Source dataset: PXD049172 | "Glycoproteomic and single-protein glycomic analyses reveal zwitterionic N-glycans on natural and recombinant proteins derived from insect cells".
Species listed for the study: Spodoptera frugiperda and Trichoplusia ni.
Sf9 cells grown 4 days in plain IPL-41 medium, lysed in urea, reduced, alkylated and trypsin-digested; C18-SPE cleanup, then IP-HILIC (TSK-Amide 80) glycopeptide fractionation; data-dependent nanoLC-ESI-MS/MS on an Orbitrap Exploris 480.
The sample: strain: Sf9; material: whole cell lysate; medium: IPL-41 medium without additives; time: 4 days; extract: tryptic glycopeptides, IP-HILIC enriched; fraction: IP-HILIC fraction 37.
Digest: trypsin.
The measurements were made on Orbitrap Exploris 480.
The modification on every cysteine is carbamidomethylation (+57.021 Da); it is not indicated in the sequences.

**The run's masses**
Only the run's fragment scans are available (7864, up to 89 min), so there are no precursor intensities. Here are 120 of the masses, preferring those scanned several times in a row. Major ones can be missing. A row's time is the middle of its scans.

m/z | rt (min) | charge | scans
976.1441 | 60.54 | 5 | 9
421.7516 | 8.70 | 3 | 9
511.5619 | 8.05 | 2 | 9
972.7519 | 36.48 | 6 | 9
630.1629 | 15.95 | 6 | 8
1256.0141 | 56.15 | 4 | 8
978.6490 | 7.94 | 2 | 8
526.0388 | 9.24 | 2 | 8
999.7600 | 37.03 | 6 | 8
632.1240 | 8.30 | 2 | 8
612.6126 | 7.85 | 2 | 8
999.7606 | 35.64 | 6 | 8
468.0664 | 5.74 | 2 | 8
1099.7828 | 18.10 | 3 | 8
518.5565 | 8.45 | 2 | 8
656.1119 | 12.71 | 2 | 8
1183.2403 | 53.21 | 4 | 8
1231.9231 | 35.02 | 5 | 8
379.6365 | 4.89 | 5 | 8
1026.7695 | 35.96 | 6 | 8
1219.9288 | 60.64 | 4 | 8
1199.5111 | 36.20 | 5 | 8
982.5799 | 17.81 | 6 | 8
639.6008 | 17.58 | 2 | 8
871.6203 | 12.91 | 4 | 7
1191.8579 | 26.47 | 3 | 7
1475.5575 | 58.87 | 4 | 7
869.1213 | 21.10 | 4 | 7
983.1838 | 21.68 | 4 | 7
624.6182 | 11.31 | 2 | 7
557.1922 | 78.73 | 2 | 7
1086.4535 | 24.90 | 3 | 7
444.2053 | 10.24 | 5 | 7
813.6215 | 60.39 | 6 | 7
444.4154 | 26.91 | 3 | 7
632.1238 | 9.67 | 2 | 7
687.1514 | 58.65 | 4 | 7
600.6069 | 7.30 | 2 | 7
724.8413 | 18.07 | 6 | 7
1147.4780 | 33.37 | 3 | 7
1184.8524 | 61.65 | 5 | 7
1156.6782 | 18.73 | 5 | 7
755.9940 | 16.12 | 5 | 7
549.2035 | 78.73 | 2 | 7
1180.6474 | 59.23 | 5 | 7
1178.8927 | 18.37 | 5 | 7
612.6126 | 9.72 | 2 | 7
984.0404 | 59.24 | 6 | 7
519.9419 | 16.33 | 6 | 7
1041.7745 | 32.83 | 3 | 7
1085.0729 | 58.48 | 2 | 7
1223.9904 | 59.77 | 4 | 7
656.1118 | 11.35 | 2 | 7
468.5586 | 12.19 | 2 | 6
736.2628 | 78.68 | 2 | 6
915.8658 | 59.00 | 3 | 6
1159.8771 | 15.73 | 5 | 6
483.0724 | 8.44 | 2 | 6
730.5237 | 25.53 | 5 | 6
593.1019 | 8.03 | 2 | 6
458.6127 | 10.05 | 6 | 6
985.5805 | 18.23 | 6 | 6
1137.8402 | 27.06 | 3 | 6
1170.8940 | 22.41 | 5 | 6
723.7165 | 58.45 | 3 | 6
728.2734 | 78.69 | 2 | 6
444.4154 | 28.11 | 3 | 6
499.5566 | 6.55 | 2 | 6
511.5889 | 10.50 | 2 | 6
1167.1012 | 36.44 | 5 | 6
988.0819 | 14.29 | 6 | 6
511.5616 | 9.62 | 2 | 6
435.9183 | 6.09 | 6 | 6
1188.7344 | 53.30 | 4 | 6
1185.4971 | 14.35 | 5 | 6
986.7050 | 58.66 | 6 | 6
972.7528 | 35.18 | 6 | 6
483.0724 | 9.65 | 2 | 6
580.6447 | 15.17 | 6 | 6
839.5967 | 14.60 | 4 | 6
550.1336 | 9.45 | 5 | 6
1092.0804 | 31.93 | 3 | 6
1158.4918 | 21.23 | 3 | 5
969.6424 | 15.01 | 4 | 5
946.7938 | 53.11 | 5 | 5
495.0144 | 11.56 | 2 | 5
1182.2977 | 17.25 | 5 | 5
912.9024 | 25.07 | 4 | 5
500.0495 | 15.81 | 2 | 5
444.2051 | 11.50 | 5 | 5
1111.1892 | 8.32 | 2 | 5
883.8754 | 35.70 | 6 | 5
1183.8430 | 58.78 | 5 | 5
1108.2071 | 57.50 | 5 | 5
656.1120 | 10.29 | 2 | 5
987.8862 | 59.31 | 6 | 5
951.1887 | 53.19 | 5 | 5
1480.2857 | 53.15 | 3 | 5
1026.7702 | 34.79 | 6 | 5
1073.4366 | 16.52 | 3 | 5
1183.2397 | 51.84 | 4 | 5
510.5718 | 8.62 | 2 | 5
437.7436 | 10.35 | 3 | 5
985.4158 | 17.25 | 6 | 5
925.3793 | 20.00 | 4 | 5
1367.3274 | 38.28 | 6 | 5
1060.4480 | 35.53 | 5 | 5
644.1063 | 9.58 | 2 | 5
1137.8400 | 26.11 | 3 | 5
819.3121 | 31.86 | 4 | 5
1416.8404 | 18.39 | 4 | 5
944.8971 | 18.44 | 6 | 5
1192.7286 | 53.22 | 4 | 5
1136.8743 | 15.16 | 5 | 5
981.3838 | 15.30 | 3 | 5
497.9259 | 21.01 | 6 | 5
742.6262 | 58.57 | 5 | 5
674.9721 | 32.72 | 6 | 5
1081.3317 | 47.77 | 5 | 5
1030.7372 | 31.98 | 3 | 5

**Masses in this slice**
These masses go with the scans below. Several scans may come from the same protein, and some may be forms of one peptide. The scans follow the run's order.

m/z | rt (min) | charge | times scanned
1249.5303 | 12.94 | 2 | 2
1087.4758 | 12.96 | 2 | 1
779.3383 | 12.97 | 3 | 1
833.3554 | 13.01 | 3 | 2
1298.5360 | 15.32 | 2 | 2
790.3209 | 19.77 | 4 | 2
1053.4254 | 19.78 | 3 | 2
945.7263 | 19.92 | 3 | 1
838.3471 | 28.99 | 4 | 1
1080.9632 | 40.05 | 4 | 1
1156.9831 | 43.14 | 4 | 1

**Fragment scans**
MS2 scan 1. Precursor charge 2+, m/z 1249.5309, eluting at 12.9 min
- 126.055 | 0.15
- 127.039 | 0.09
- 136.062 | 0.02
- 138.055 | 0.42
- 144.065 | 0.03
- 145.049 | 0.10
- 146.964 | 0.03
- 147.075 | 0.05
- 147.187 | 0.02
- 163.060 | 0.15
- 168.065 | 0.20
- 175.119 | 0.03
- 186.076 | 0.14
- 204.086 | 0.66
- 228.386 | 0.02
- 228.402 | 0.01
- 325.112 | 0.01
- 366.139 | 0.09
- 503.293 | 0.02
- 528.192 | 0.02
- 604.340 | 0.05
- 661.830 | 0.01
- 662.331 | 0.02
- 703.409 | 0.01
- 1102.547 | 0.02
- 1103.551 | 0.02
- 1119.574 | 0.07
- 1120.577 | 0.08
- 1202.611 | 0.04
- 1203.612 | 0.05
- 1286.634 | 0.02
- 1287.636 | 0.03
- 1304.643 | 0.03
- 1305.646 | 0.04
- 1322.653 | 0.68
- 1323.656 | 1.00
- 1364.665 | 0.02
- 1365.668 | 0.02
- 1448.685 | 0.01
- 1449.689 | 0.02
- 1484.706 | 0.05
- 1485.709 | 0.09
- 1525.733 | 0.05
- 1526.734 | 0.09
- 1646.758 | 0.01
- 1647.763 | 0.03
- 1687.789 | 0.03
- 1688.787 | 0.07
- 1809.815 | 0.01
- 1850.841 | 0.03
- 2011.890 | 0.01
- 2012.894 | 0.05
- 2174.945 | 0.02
Candidate sequences:
  SSQN[+1378.4757]VTSQLR 0.90
Fragment ions: 138.06 HexNAc fragment oxonium, 144.07 HexNAc fragment oxonium, 147.08 a2, 168.07 HexNAc-2H2O oxonium, 175.12 y1, 186.08 HexNAc-H2O oxonium, 204.09 HexNAc oxonium, 366.14 HexHexNAc oxonium, 503.29 y4, 528.19 Hex2HexNAc oxonium, 604.34 y5, 661.83 Y1(2+), 662.33 Y1(2+) iso1, 703.41 y6, 1119.57 Y0, 1120.58 Y0 iso1, 1322.65 Y1, 1323.66 Y1 iso1, 1525.73 Y2, 1687.79 Y3, 2011.89 Y5

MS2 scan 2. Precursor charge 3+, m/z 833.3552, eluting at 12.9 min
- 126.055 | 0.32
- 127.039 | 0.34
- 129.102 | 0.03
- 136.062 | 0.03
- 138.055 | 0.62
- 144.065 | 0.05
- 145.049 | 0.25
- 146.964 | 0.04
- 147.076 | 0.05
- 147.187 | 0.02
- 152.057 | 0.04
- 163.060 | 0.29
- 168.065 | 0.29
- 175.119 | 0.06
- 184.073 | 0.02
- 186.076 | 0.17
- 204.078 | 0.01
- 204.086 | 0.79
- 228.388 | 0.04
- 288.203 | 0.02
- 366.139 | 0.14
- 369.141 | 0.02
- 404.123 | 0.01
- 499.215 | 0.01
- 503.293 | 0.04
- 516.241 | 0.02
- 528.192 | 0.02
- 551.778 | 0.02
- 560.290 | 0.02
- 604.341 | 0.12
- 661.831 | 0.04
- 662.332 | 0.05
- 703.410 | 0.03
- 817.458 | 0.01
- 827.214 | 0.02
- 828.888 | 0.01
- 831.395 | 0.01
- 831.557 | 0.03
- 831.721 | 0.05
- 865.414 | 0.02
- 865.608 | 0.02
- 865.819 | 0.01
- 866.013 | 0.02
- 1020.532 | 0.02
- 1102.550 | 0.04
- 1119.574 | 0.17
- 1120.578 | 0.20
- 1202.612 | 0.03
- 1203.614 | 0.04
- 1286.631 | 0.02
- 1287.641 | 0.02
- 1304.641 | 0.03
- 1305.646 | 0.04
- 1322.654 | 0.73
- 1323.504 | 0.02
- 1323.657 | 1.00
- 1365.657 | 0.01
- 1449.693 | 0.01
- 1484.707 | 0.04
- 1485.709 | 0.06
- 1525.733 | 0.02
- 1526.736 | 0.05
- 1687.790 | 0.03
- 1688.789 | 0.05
Candidate sequences:
  SSQN[+1378.4757]VTSQLR 0.90
Fragment ions: 138.06 HexNAc fragment oxonium, 144.07 HexNAc fragment oxonium, 147.08 a2, 168.07 HexNAc-2H2O oxonium, 175.12 y1, 186.08 HexNAc-H2O oxonium, 204.09 HexNAc oxonium, 288.20 y2, 366.14 HexHexNAc oxonium, 499.22 b5-NH3, 503.29 y4, 516.24 b5, 528.19 Hex2HexNAc oxonium, 560.29 Y0(2+), 604.34 y5, 661.83 Y1(2+), 662.33 Y1(2+) iso1, 703.41 y6, 817.46 y7, 1119.57 Y0, 1120.58 Y0 iso1, 1322.65 Y1, 1323.66 Y1 iso1, 1525.73 Y2, 1687.79 Y3

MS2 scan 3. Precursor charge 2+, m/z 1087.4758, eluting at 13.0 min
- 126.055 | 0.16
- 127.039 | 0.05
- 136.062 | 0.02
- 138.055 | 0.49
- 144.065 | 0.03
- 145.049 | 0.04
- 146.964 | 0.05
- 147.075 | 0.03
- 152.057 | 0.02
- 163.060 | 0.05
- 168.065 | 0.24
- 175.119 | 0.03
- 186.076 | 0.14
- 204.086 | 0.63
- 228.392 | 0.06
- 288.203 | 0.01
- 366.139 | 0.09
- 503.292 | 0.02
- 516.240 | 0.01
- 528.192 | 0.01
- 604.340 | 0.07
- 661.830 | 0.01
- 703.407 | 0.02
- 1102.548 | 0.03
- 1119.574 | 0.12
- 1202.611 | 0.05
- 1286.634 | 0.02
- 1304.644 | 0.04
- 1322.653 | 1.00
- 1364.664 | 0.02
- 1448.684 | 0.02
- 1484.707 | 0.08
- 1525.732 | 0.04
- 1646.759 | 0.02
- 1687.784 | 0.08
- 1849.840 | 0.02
Candidate sequences:
  SSQN[+1054.3700]VTSQLR 0.90
Fragment ions: 138.06 HexNAc fragment oxonium, 144.07 HexNAc fragment oxonium, 147.08 a2, 168.07 HexNAc-2H2O oxonium, 175.12 y1, 186.08 HexNAc-H2O oxonium, 204.09 HexNAc oxonium, 288.20 y2, 366.14 HexHexNAc oxonium, 503.29 y4, 516.24 b5, 528.19 Hex2HexNAc oxonium, 604.34 y5, 661.83 Y1(2+), 703.41 y6, 1119.57 Y0, 1322.65 Y1, 1525.73 Y2, 1687.78 Y3, 1849.84 Y4

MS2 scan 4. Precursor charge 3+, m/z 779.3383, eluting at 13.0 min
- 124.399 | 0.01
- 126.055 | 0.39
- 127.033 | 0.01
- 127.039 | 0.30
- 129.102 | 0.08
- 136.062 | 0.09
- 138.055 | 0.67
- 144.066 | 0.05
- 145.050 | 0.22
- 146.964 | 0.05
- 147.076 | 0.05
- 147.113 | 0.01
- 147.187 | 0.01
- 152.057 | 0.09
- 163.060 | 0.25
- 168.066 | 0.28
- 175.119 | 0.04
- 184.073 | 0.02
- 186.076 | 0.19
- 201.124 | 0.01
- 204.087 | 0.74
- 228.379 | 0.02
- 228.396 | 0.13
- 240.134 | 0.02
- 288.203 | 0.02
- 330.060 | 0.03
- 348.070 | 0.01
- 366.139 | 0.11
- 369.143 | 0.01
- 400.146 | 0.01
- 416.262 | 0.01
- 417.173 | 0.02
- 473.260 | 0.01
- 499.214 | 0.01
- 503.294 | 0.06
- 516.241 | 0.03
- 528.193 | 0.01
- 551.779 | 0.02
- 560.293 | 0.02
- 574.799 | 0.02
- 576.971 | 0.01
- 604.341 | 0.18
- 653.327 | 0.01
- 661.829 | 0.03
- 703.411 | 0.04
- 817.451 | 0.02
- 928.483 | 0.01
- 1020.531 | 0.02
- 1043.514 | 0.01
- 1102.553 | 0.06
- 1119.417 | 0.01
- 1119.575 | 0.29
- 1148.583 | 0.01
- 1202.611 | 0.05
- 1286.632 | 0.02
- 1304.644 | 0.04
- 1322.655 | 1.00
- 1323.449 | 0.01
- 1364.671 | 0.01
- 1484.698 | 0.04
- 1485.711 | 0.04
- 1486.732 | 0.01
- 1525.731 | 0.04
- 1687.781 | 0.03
Candidate sequences:
  SSQN[+1216.4229]VTSQLR 0.90
Fragment ions: 138.06 HexNAc fragment oxonium, 144.07 HexNAc fragment oxonium, 147.08 a2, 168.07 HexNAc-2H2O oxonium, 175.12 y1, 186.08 HexNAc-H2O oxonium, 201.12 int(VT), 204.09 HexNAc oxonium, 288.20 y2, 366.14 HexHexNAc oxonium, 400.15 b4-NH3, 416.26 y3, 417.17 b4, 473.26 y8(2+), 499.21 b5-NH3, 503.29 y4, 516.24 b5, 528.19 Hex2HexNAc oxonium, 560.29 Y0(2+), 604.34 y5, 661.83 Y1(2+), 703.41 y6, 817.45 y7, 928.48 y8-NH3, 1119.58 Y0, 1322.66 Y1, 1525.73 Y2, 1687.78 Y3

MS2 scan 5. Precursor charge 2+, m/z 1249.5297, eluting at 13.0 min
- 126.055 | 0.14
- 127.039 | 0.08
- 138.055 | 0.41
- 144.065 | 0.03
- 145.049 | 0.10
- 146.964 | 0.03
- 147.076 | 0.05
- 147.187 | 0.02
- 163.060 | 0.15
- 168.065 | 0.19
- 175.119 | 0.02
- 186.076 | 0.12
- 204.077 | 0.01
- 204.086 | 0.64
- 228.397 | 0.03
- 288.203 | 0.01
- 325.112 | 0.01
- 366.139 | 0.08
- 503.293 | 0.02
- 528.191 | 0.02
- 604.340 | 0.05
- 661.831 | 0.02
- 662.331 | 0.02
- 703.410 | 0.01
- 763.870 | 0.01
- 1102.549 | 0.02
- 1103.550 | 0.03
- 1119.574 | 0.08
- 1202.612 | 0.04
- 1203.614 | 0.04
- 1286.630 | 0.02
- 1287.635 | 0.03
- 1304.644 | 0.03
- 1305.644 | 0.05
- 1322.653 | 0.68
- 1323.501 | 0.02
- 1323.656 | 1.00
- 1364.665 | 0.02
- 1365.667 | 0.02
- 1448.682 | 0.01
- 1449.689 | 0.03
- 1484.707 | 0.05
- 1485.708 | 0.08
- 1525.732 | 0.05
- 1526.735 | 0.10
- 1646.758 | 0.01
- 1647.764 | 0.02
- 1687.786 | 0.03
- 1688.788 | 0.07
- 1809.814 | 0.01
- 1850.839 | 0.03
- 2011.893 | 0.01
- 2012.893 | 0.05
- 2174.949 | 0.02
Candidate sequences:
  SSQN[+1378.4757]VTSQLR 0.90
Fragment ions: 138.06 HexNAc fragment oxonium, 144.07 HexNAc fragment oxonium, 147.08 a2, 168.07 HexNAc-2H2O oxonium, 175.12 y1, 186.08 HexNAc-H2O oxonium, 204.09 HexNAc oxonium, 288.20 y2, 366.14 HexHexNAc oxonium, 503.29 y4, 528.19 Hex2HexNAc oxonium, 604.34 y5, 661.83 Y1(2+), 662.33 Y1(2+) iso1, 703.41 y6, 1119.57 Y0, 1322.65 Y1, 1323.66 Y1 iso1, 1525.73 Y2, 1687.79 Y3, 2011.89 Y5

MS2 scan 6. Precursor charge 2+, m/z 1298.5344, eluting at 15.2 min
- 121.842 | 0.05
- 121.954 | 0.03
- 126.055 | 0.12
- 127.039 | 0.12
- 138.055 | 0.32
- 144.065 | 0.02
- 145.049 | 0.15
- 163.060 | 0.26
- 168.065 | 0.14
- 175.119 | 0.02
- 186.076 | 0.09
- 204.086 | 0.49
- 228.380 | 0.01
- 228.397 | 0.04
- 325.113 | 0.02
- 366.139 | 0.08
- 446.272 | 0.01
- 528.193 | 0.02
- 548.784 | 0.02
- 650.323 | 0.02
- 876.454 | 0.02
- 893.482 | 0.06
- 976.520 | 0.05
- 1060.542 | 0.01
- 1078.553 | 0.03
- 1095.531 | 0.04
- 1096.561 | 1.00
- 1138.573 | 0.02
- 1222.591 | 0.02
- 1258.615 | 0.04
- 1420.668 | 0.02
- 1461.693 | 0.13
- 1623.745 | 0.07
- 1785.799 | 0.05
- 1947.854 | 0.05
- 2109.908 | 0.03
Candidate sequences:
  FSN[+1702.5813]VTAVR 0.90
Fragment ions: 138.06 HexNAc fragment oxonium, 144.07 HexNAc fragment oxonium, 168.07 HexNAc-2H2O oxonium, 175.12 y1, 186.08 HexNAc-H2O oxonium, 204.09 HexNAc oxonium, 366.14 HexHexNAc oxonium, 446.27 y4, 528.19 Hex2HexNAc oxonium, 548.78 Y1(2+), 650.32 Y2(2+), 893.48 Y0, 1096.56 Y1, 1461.69 Y3, 1623.75 Y4, 1785.80 Y5

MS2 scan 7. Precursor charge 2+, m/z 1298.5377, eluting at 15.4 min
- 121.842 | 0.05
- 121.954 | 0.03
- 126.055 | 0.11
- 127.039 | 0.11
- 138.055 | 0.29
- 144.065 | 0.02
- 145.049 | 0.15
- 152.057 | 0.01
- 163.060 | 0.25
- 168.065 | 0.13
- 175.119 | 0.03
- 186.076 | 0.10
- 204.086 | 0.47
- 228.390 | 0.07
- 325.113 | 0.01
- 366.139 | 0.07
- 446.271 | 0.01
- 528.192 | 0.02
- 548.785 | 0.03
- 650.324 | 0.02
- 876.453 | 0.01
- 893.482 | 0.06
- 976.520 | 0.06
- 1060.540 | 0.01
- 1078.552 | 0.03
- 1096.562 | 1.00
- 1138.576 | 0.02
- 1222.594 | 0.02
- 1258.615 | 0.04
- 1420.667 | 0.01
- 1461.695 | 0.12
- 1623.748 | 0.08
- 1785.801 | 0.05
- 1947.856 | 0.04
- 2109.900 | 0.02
Candidate sequences:
  FSN[+1702.5813]VTAVR 0.90
Fragment ions: 138.06 HexNAc fragment oxonium, 144.07 HexNAc fragment oxonium, 168.07 HexNAc-2H2O oxonium, 175.12 y1, 186.08 HexNAc-H2O oxonium, 204.09 HexNAc oxonium, 366.14 HexHexNAc oxonium, 446.27 y4, 528.19 Hex2HexNAc oxonium, 548.79 Y1(2+), 650.32 Y2(2+), 893.48 Y0, 1096.56 Y1, 1461.70 Y3, 1623.75 Y4, 1785.80 Y5

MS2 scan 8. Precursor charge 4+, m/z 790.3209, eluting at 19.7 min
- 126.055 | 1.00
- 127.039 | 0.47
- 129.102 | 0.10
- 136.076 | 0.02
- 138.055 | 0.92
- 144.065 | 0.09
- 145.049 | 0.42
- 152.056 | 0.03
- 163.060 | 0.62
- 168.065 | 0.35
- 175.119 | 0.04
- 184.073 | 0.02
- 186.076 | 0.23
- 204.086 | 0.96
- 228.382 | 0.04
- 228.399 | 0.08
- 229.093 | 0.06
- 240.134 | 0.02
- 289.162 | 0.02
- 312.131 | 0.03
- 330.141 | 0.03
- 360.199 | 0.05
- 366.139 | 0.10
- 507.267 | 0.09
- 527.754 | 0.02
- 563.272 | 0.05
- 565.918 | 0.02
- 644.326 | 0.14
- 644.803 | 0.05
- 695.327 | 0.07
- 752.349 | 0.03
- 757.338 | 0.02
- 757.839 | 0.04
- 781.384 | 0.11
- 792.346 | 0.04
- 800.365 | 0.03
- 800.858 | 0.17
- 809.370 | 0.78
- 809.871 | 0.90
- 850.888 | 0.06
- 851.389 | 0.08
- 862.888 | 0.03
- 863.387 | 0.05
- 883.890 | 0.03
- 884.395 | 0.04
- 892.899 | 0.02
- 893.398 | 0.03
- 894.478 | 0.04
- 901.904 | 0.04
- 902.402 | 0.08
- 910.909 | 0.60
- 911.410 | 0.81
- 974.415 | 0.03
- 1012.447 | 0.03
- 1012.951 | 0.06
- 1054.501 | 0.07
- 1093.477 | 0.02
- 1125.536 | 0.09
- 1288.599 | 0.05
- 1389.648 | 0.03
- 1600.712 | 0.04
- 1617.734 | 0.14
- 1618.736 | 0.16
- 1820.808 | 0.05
Candidate sequences:
  N[+1540.5285]NTYACLHHFANR 0.90
Fragment ions: 136.08 Y immonium, 138.06 HexNAc fragment oxonium, 144.07 HexNAc fragment oxonium, 168.07 HexNAc-2H2O oxonium, 175.12 y1, 186.08 HexNAc-H2O oxonium, 204.09 HexNAc oxonium, 229.09 b2, 289.16 y2, 312.13 b3-H2O, 330.14 b3, 360.20 y3, 366.14 HexHexNAc oxonium, 507.27 y4, 527.75 y8(2+), 563.27 y9(2+), 644.33 y5, 644.80 y10(2+), 695.33 y11(2+), 752.35 y12(2+), 781.38 y6, 809.37 Y0(2+), 809.87 Y0(2+) iso1, 910.91 Y1(2+), 911.41 Y1(2+) iso1, 974.42 b8, 1012.45 Y2(2+), 1012.95 Y2(2+) iso1, 1054.50 y8, 1125.54 y9, 1288.60 y10, 1389.65 y11, 1617.73 Y0, 1618.74 Y0 iso1, 1820.81 Y1

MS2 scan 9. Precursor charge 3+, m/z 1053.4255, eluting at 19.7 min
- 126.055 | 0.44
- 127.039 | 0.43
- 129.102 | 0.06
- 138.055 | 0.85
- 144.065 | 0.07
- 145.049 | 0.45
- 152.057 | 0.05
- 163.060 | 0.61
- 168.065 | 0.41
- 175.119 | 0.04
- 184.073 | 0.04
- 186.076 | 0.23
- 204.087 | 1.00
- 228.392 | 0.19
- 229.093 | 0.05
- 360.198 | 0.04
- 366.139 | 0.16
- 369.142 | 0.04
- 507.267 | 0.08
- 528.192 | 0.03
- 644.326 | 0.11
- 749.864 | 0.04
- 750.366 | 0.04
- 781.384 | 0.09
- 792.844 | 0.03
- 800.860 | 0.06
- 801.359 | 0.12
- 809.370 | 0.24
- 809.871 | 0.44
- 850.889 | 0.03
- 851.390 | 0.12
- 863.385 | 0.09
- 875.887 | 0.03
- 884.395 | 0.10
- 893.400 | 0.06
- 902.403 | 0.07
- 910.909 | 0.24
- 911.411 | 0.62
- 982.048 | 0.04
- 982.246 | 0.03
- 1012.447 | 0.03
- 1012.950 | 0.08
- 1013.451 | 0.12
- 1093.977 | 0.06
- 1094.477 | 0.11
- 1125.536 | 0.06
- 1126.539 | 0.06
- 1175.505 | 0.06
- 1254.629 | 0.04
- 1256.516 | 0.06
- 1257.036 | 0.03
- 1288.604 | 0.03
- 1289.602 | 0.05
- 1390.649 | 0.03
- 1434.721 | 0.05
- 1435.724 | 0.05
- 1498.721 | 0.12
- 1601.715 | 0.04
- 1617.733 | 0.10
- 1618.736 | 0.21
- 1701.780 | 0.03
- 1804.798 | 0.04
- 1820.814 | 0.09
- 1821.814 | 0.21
Candidate sequences:
  N[+1540.5285]NTYACLHHFANR 0.90
Fragment ions: 138.06 HexNAc fragment oxonium, 144.07 HexNAc fragment oxonium, 168.07 HexNAc-2H2O oxonium, 175.12 y1, 186.08 HexNAc-H2O oxonium, 204.09 HexNAc oxonium, 229.09 b2, 360.20 y3, 366.14 HexHexNAc oxonium, 507.27 y4, 528.19 Hex2HexNAc oxonium, 644.33 y5, 781.38 y6, 809.37 Y0(2+), 809.87 Y0(2+) iso1, 910.91 Y1(2+), 1012.45 Y2(2+), 1125.54 y9, 1126.54 y9 iso1, 1288.60 y10, 1289.60 y10 iso1, 1617.73 Y0, 1820.81 Y1

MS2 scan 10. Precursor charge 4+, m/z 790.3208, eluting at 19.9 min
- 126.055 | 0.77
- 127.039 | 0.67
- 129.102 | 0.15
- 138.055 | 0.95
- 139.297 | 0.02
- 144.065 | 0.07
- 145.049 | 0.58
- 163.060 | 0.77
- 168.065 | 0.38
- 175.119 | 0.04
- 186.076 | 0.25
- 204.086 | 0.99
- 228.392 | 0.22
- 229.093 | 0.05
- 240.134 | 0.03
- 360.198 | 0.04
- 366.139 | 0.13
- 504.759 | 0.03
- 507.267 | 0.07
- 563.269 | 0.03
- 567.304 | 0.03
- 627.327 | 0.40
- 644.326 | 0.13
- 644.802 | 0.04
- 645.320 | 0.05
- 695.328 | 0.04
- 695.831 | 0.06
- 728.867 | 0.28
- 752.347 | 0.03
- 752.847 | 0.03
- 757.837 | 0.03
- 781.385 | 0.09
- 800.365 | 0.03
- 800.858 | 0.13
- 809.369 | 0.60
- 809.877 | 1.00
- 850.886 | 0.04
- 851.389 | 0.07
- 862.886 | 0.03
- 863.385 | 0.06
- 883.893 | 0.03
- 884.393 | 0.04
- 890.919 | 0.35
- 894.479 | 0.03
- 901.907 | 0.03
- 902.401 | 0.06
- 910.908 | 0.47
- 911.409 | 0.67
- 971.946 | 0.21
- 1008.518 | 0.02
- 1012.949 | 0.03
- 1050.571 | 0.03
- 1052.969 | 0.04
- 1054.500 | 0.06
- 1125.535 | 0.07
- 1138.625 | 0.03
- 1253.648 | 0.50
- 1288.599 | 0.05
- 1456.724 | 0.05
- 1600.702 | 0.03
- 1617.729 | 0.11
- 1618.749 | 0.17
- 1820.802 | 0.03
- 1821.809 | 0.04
Candidate sequences:
  N[+1540.5285]NTYACLHHFANR 0.90
Fragment ions: 138.06 HexNAc fragment oxonium, 144.07 HexNAc fragment oxonium, 168.07 HexNAc-2H2O oxonium, 175.12 y1, 186.08 HexNAc-H2O oxonium, 204.09 HexNAc oxonium, 229.09 b2, 360.20 y3, 366.14 HexHexNAc oxonium, 507.27 y4, 563.27 y9(2+), 644.33 y5, 644.80 y10(2+), 695.33 y11(2+), 695.83 y11(2+) iso1, 752.35 y12(2+), 752.85 y12(2+) iso1, 781.39 y6, 809.37 Y0(2+), 809.88 Y0(2+) iso1, 910.91 Y1(2+), 911.41 Y1(2+) iso1, 1054.50 y8, 1125.54 y9, 1288.60 y10, 1617.73 Y0, 1820.80 Y1, 1821.81 Y1 iso1

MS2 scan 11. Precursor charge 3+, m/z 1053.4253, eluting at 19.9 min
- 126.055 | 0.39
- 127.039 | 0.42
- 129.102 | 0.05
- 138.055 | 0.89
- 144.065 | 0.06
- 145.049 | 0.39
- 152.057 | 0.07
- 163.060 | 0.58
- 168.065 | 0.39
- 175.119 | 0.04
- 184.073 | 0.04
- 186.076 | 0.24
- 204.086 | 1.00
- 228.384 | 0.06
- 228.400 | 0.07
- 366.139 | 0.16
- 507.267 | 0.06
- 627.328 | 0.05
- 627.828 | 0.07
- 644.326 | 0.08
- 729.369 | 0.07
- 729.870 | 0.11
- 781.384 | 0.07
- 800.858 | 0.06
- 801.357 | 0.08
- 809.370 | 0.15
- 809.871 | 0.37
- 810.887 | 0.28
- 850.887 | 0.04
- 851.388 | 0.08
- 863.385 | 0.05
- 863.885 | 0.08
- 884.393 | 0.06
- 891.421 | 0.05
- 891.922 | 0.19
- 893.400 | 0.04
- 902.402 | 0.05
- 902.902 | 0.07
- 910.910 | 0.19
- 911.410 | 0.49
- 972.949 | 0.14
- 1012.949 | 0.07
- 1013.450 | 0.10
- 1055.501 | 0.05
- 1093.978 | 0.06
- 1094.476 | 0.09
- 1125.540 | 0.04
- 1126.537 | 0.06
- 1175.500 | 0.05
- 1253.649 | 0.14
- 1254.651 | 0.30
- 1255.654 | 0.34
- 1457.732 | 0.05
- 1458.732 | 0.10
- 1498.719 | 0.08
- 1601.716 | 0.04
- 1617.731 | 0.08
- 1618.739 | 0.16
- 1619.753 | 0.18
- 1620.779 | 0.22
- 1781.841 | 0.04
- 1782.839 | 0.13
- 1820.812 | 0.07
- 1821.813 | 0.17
Candidate sequences:
  N[+1540.5285]NTYACLHHFANR 0.90
Fragment ions: 138.06 HexNAc fragment oxonium, 144.07 HexNAc fragment oxonium, 168.07 HexNAc-2H2O oxonium, 175.12 y1, 186.08 HexNAc-H2O oxonium, 204.09 HexNAc oxonium, 366.14 HexHexNAc oxonium, 507.27 y4, 644.33 y5, 781.38 y6, 809.37 Y0(2+), 910.91 Y1(2+), 1125.54 y9, 1126.54 y9 iso1, 1617.73 Y0, 1820.81 Y1

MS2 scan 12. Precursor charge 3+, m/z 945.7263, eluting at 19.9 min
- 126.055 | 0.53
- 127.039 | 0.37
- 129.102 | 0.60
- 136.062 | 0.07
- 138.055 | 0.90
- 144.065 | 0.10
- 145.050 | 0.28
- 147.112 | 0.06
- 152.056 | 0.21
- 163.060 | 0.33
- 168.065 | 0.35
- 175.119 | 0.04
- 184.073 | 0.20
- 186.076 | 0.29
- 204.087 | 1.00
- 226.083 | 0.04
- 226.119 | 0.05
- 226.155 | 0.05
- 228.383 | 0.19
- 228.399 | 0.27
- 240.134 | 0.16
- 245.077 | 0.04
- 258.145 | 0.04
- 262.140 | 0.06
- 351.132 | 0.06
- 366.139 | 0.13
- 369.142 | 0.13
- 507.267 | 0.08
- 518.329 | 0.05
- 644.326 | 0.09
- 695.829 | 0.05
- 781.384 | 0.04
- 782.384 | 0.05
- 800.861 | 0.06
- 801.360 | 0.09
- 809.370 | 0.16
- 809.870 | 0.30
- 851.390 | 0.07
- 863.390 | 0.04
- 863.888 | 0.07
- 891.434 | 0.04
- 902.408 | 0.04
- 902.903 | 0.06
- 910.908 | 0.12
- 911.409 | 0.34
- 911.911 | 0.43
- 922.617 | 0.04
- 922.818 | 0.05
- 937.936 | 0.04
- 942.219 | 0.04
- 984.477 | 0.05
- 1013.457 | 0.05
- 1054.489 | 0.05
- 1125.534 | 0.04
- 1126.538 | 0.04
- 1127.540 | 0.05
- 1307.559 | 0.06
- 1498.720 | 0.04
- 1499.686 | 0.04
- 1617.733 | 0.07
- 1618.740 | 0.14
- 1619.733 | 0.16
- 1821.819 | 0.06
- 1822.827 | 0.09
Candidate sequences:
  N[+1216.4229]NTYACLHHFANR via the M+1 peak 0.90
Fragment ions: 138.06 HexNAc fragment oxonium, 144.07 HexNAc fragment oxonium, 168.07 HexNAc-2H2O oxonium, 175.12 y1, 186.08 HexNAc-H2O oxonium, 204.09 HexNAc oxonium, 366.14 HexHexNAc oxonium, 507.27 y4, 644.33 y5, 781.38 y6, 782.38 y6 iso1, 809.37 Y0(2+), 809.87 Y0(2+) iso1, 910.91 Y1(2+), 911.41 Y1(2+) iso1, 911.91 Y1(2+) iso2, 1054.49 y8, 1125.53 y9, 1126.54 y9 iso1, 1127.54 y9 iso2, 1617.73 Y0, 1618.74 Y0 iso1, 1619.73 Y0 iso2

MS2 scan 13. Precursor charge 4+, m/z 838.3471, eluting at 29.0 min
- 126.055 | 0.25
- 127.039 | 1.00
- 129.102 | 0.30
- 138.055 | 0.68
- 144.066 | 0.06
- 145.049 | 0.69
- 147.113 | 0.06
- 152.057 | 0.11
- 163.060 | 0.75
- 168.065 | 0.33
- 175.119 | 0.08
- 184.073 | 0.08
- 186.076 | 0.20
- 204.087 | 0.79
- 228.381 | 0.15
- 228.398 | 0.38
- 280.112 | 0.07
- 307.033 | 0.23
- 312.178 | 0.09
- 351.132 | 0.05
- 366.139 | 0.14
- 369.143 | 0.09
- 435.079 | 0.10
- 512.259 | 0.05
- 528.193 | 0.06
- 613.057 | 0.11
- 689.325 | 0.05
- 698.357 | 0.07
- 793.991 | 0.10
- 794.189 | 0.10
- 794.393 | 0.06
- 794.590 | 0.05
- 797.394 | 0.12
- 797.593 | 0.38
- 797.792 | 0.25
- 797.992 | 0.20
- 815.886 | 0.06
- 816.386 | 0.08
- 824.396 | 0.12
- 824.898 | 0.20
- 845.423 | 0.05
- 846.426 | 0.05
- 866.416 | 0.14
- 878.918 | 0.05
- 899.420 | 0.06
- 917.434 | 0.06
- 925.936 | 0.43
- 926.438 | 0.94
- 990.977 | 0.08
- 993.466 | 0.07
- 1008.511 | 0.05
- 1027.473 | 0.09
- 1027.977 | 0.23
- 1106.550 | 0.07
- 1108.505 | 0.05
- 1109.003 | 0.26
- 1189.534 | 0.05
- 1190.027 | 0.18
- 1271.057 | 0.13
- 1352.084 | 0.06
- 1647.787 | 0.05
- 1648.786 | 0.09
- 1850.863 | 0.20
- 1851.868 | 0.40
Candidate sequences:
  TGSEKWN[+1702.5813]FSVAEHR 0.90
Fragment ions: 138.06 HexNAc fragment oxonium, 144.07 HexNAc fragment oxonium, 168.07 HexNAc-2H2O oxonium, 175.12 y1, 186.08 HexNAc-H2O oxonium, 204.09 HexNAc oxonium, 312.18 y2, 366.14 HexHexNAc oxonium, 512.26 y4, 528.19 Hex2HexNAc oxonium, 689.33 b6, 698.36 y6, 824.40 Y0(2+), 824.90 Y0(2+) iso1, 845.42 y7, 846.43 y7 iso1, 925.94 Y1(2+), 926.44 Y1(2+) iso1, 1027.47 Y2(2+), 1108.51 Y3(2+), 1189.53 Y4(2+), 1647.79 Y0, 1648.79 Y0 iso1, 1850.86 Y1, 1851.87 Y1 iso1

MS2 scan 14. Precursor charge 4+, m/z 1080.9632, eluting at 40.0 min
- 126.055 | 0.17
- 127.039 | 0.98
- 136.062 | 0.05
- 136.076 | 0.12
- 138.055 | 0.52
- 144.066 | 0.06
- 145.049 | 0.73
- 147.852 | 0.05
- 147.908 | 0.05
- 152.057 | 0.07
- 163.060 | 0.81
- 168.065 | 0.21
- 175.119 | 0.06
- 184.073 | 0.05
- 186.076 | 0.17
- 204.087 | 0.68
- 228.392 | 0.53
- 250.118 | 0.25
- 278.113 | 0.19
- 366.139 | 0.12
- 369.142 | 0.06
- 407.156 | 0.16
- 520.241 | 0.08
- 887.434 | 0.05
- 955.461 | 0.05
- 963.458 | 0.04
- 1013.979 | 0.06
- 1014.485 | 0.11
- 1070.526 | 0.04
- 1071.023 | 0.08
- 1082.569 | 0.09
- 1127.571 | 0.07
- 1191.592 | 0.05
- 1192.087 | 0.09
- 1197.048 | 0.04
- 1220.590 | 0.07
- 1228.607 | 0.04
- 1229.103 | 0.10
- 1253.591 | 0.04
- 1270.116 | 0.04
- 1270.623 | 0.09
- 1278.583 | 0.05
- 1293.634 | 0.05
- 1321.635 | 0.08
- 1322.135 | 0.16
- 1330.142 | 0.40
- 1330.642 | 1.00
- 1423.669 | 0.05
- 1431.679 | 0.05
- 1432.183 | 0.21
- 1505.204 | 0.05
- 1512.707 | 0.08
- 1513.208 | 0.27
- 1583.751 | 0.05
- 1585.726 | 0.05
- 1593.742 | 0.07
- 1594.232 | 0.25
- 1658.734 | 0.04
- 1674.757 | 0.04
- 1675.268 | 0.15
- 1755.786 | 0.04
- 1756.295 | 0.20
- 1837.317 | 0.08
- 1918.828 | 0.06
Candidate sequences:
  NYELITGYQN[+1864.6342]NTHTTVEFRR 0.90
Fragment ions: 136.08 Y immonium, 138.06 HexNAc fragment oxonium, 144.07 HexNAc fragment oxonium, 168.07 HexNAc-2H2O oxonium, 175.12 y1, 186.08 HexNAc-H2O oxonium, 204.09 HexNAc oxonium, 250.12 a2, 278.11 b2, 366.14 HexHexNAc oxonium, 407.16 b3, 520.24 b4, 1228.61 Y0(2+), 1229.10 Y0(2+) iso1, 1330.14 Y1(2+), 1330.64 Y1(2+) iso1, 1431.68 Y2(2+), 1512.71 Y3(2+), 1513.21 Y3(2+) iso1, 1593.74 Y4(2+), 1594.23 Y4(2+) iso1, 1674.76 Y5(2+), 1675.27 Y5(2+) iso1

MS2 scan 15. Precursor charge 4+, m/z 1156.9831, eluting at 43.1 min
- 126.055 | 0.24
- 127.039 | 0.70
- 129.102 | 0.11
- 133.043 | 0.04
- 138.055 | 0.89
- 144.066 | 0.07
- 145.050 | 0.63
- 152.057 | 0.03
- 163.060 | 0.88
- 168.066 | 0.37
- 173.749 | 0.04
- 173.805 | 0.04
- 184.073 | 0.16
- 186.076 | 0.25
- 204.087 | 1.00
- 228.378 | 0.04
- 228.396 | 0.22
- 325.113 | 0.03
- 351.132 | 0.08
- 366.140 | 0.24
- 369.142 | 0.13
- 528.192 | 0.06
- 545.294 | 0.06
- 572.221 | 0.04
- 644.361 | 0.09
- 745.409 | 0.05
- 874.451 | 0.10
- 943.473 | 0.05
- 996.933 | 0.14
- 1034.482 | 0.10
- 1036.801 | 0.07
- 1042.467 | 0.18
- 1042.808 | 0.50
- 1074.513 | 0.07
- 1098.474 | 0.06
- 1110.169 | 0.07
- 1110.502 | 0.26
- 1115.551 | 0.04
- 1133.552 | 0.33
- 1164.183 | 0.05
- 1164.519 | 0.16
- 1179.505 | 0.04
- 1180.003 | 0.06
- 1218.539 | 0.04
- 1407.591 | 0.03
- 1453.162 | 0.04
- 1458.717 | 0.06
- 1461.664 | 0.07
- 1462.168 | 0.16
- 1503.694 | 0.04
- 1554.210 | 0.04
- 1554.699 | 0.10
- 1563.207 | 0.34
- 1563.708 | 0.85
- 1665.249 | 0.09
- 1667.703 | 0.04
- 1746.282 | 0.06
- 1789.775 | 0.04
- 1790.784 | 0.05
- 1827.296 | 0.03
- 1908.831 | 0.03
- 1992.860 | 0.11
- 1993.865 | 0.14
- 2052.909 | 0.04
Candidate sequences:
  KTLSDVTECVPIDNFGCDGHEN[+1702.5813]STVK 0.90
Fragment ions: 129.10 y1-H2O, 133.04 C(cam) immonium, 138.06 HexNAc fragment oxonium, 144.07 HexNAc fragment oxonium, 168.07 HexNAc-2H2O oxonium, 186.08 HexNAc-H2O oxonium, 204.09 HexNAc oxonium, 366.14 HexHexNAc oxonium, 528.19 Hex2HexNAc oxonium, 545.29 b5, 644.36 b6, 745.41 b7, 874.45 b8, 1034.48 b9, 1042.47 Y1(3+), 1042.81 Y1(3+) iso1, 1110.17 Y2(3+), 1133.55 b10, 1164.18 Y3(3+), 1164.52 Y3(3+) iso1, 1179.51 b21-NH3(2+), 1180.00 b21-NH3(2+) iso1, 1458.72 b13, 1461.66 Y0(2+), 1462.17 Y0(2+) iso1, 1563.21 Y1(2+), 1563.71 Y1(2+) iso1, 1789.78 y16, 1790.78 y16 iso1

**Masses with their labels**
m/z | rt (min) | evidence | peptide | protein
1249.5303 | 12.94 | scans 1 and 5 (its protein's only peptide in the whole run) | SSQN[+1378.4757]VTSQLR | GPI transamidase component PIG-T (A0A2H1VA38) (rests on one peptide)
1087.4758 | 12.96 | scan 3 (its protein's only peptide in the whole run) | SSQN[+1054.3700]VTSQLR | GPI transamidase component PIG-T (A0A2H1VA38) (rests on one peptide)
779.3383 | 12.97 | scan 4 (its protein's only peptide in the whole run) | SSQN[+1216.4229]VTSQLR | GPI transamidase component PIG-T (A0A2H1VA38) (rests on one peptide)
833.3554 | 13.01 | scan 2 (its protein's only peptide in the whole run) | SSQN[+1378.4757]VTSQLR | GPI transamidase component PIG-T (A0A2H1VA38) (rests on one peptide)
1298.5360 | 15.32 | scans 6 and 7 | FSN[+1702.5813]VTAVR | a variant or close relative of N-acetylglucosamine-6-sulfatase isoform X1 (A0A9R0EXE2)
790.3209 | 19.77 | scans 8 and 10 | N[+1540.5285]NTYACLHHFANR | N-acetylglucosamine-6-sulfatase isoform X1 (A0A9R0EXE2)
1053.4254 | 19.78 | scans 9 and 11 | N[+1540.5285]NTYACLHHFANR | N-acetylglucosamine-6-sulfatase isoform X1 (A0A9R0EXE2)
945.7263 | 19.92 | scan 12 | N[+1216.4229]NTYACLHHFANR via the M+1 peak | N-acetylglucosamine-6-sulfatase isoform X1 (A0A9R0EXE2)
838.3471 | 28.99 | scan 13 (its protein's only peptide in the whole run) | TGSEKWN[+1702.5813]FSVAEHR | non-specific serine/threonine protein kinase (A0A9R0F0M2) (rests on one peptide)
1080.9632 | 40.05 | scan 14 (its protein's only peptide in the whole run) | NYELITGYQN[+1864.6342]NTHTTVEFRR | MOXD1 homolog 1 (A0A9R0DLZ4) (rests on one peptide)
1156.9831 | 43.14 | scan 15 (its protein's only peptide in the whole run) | KTLSDVTECVPIDNFGCDGHEN[+1702.5813]STVK | GPI ethanolamine phosphate transferase 3 isoform X1 (A0A9R0EHN4) (rests on one peptide)

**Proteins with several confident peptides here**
- Scans 6, 7, 8, 9, 10, 11 and 12: 2 peptides of N-acetylglucosamine-6-sulfatase isoform X1 (LOC118274981, A0A9R0EXE2) or of its close relatives.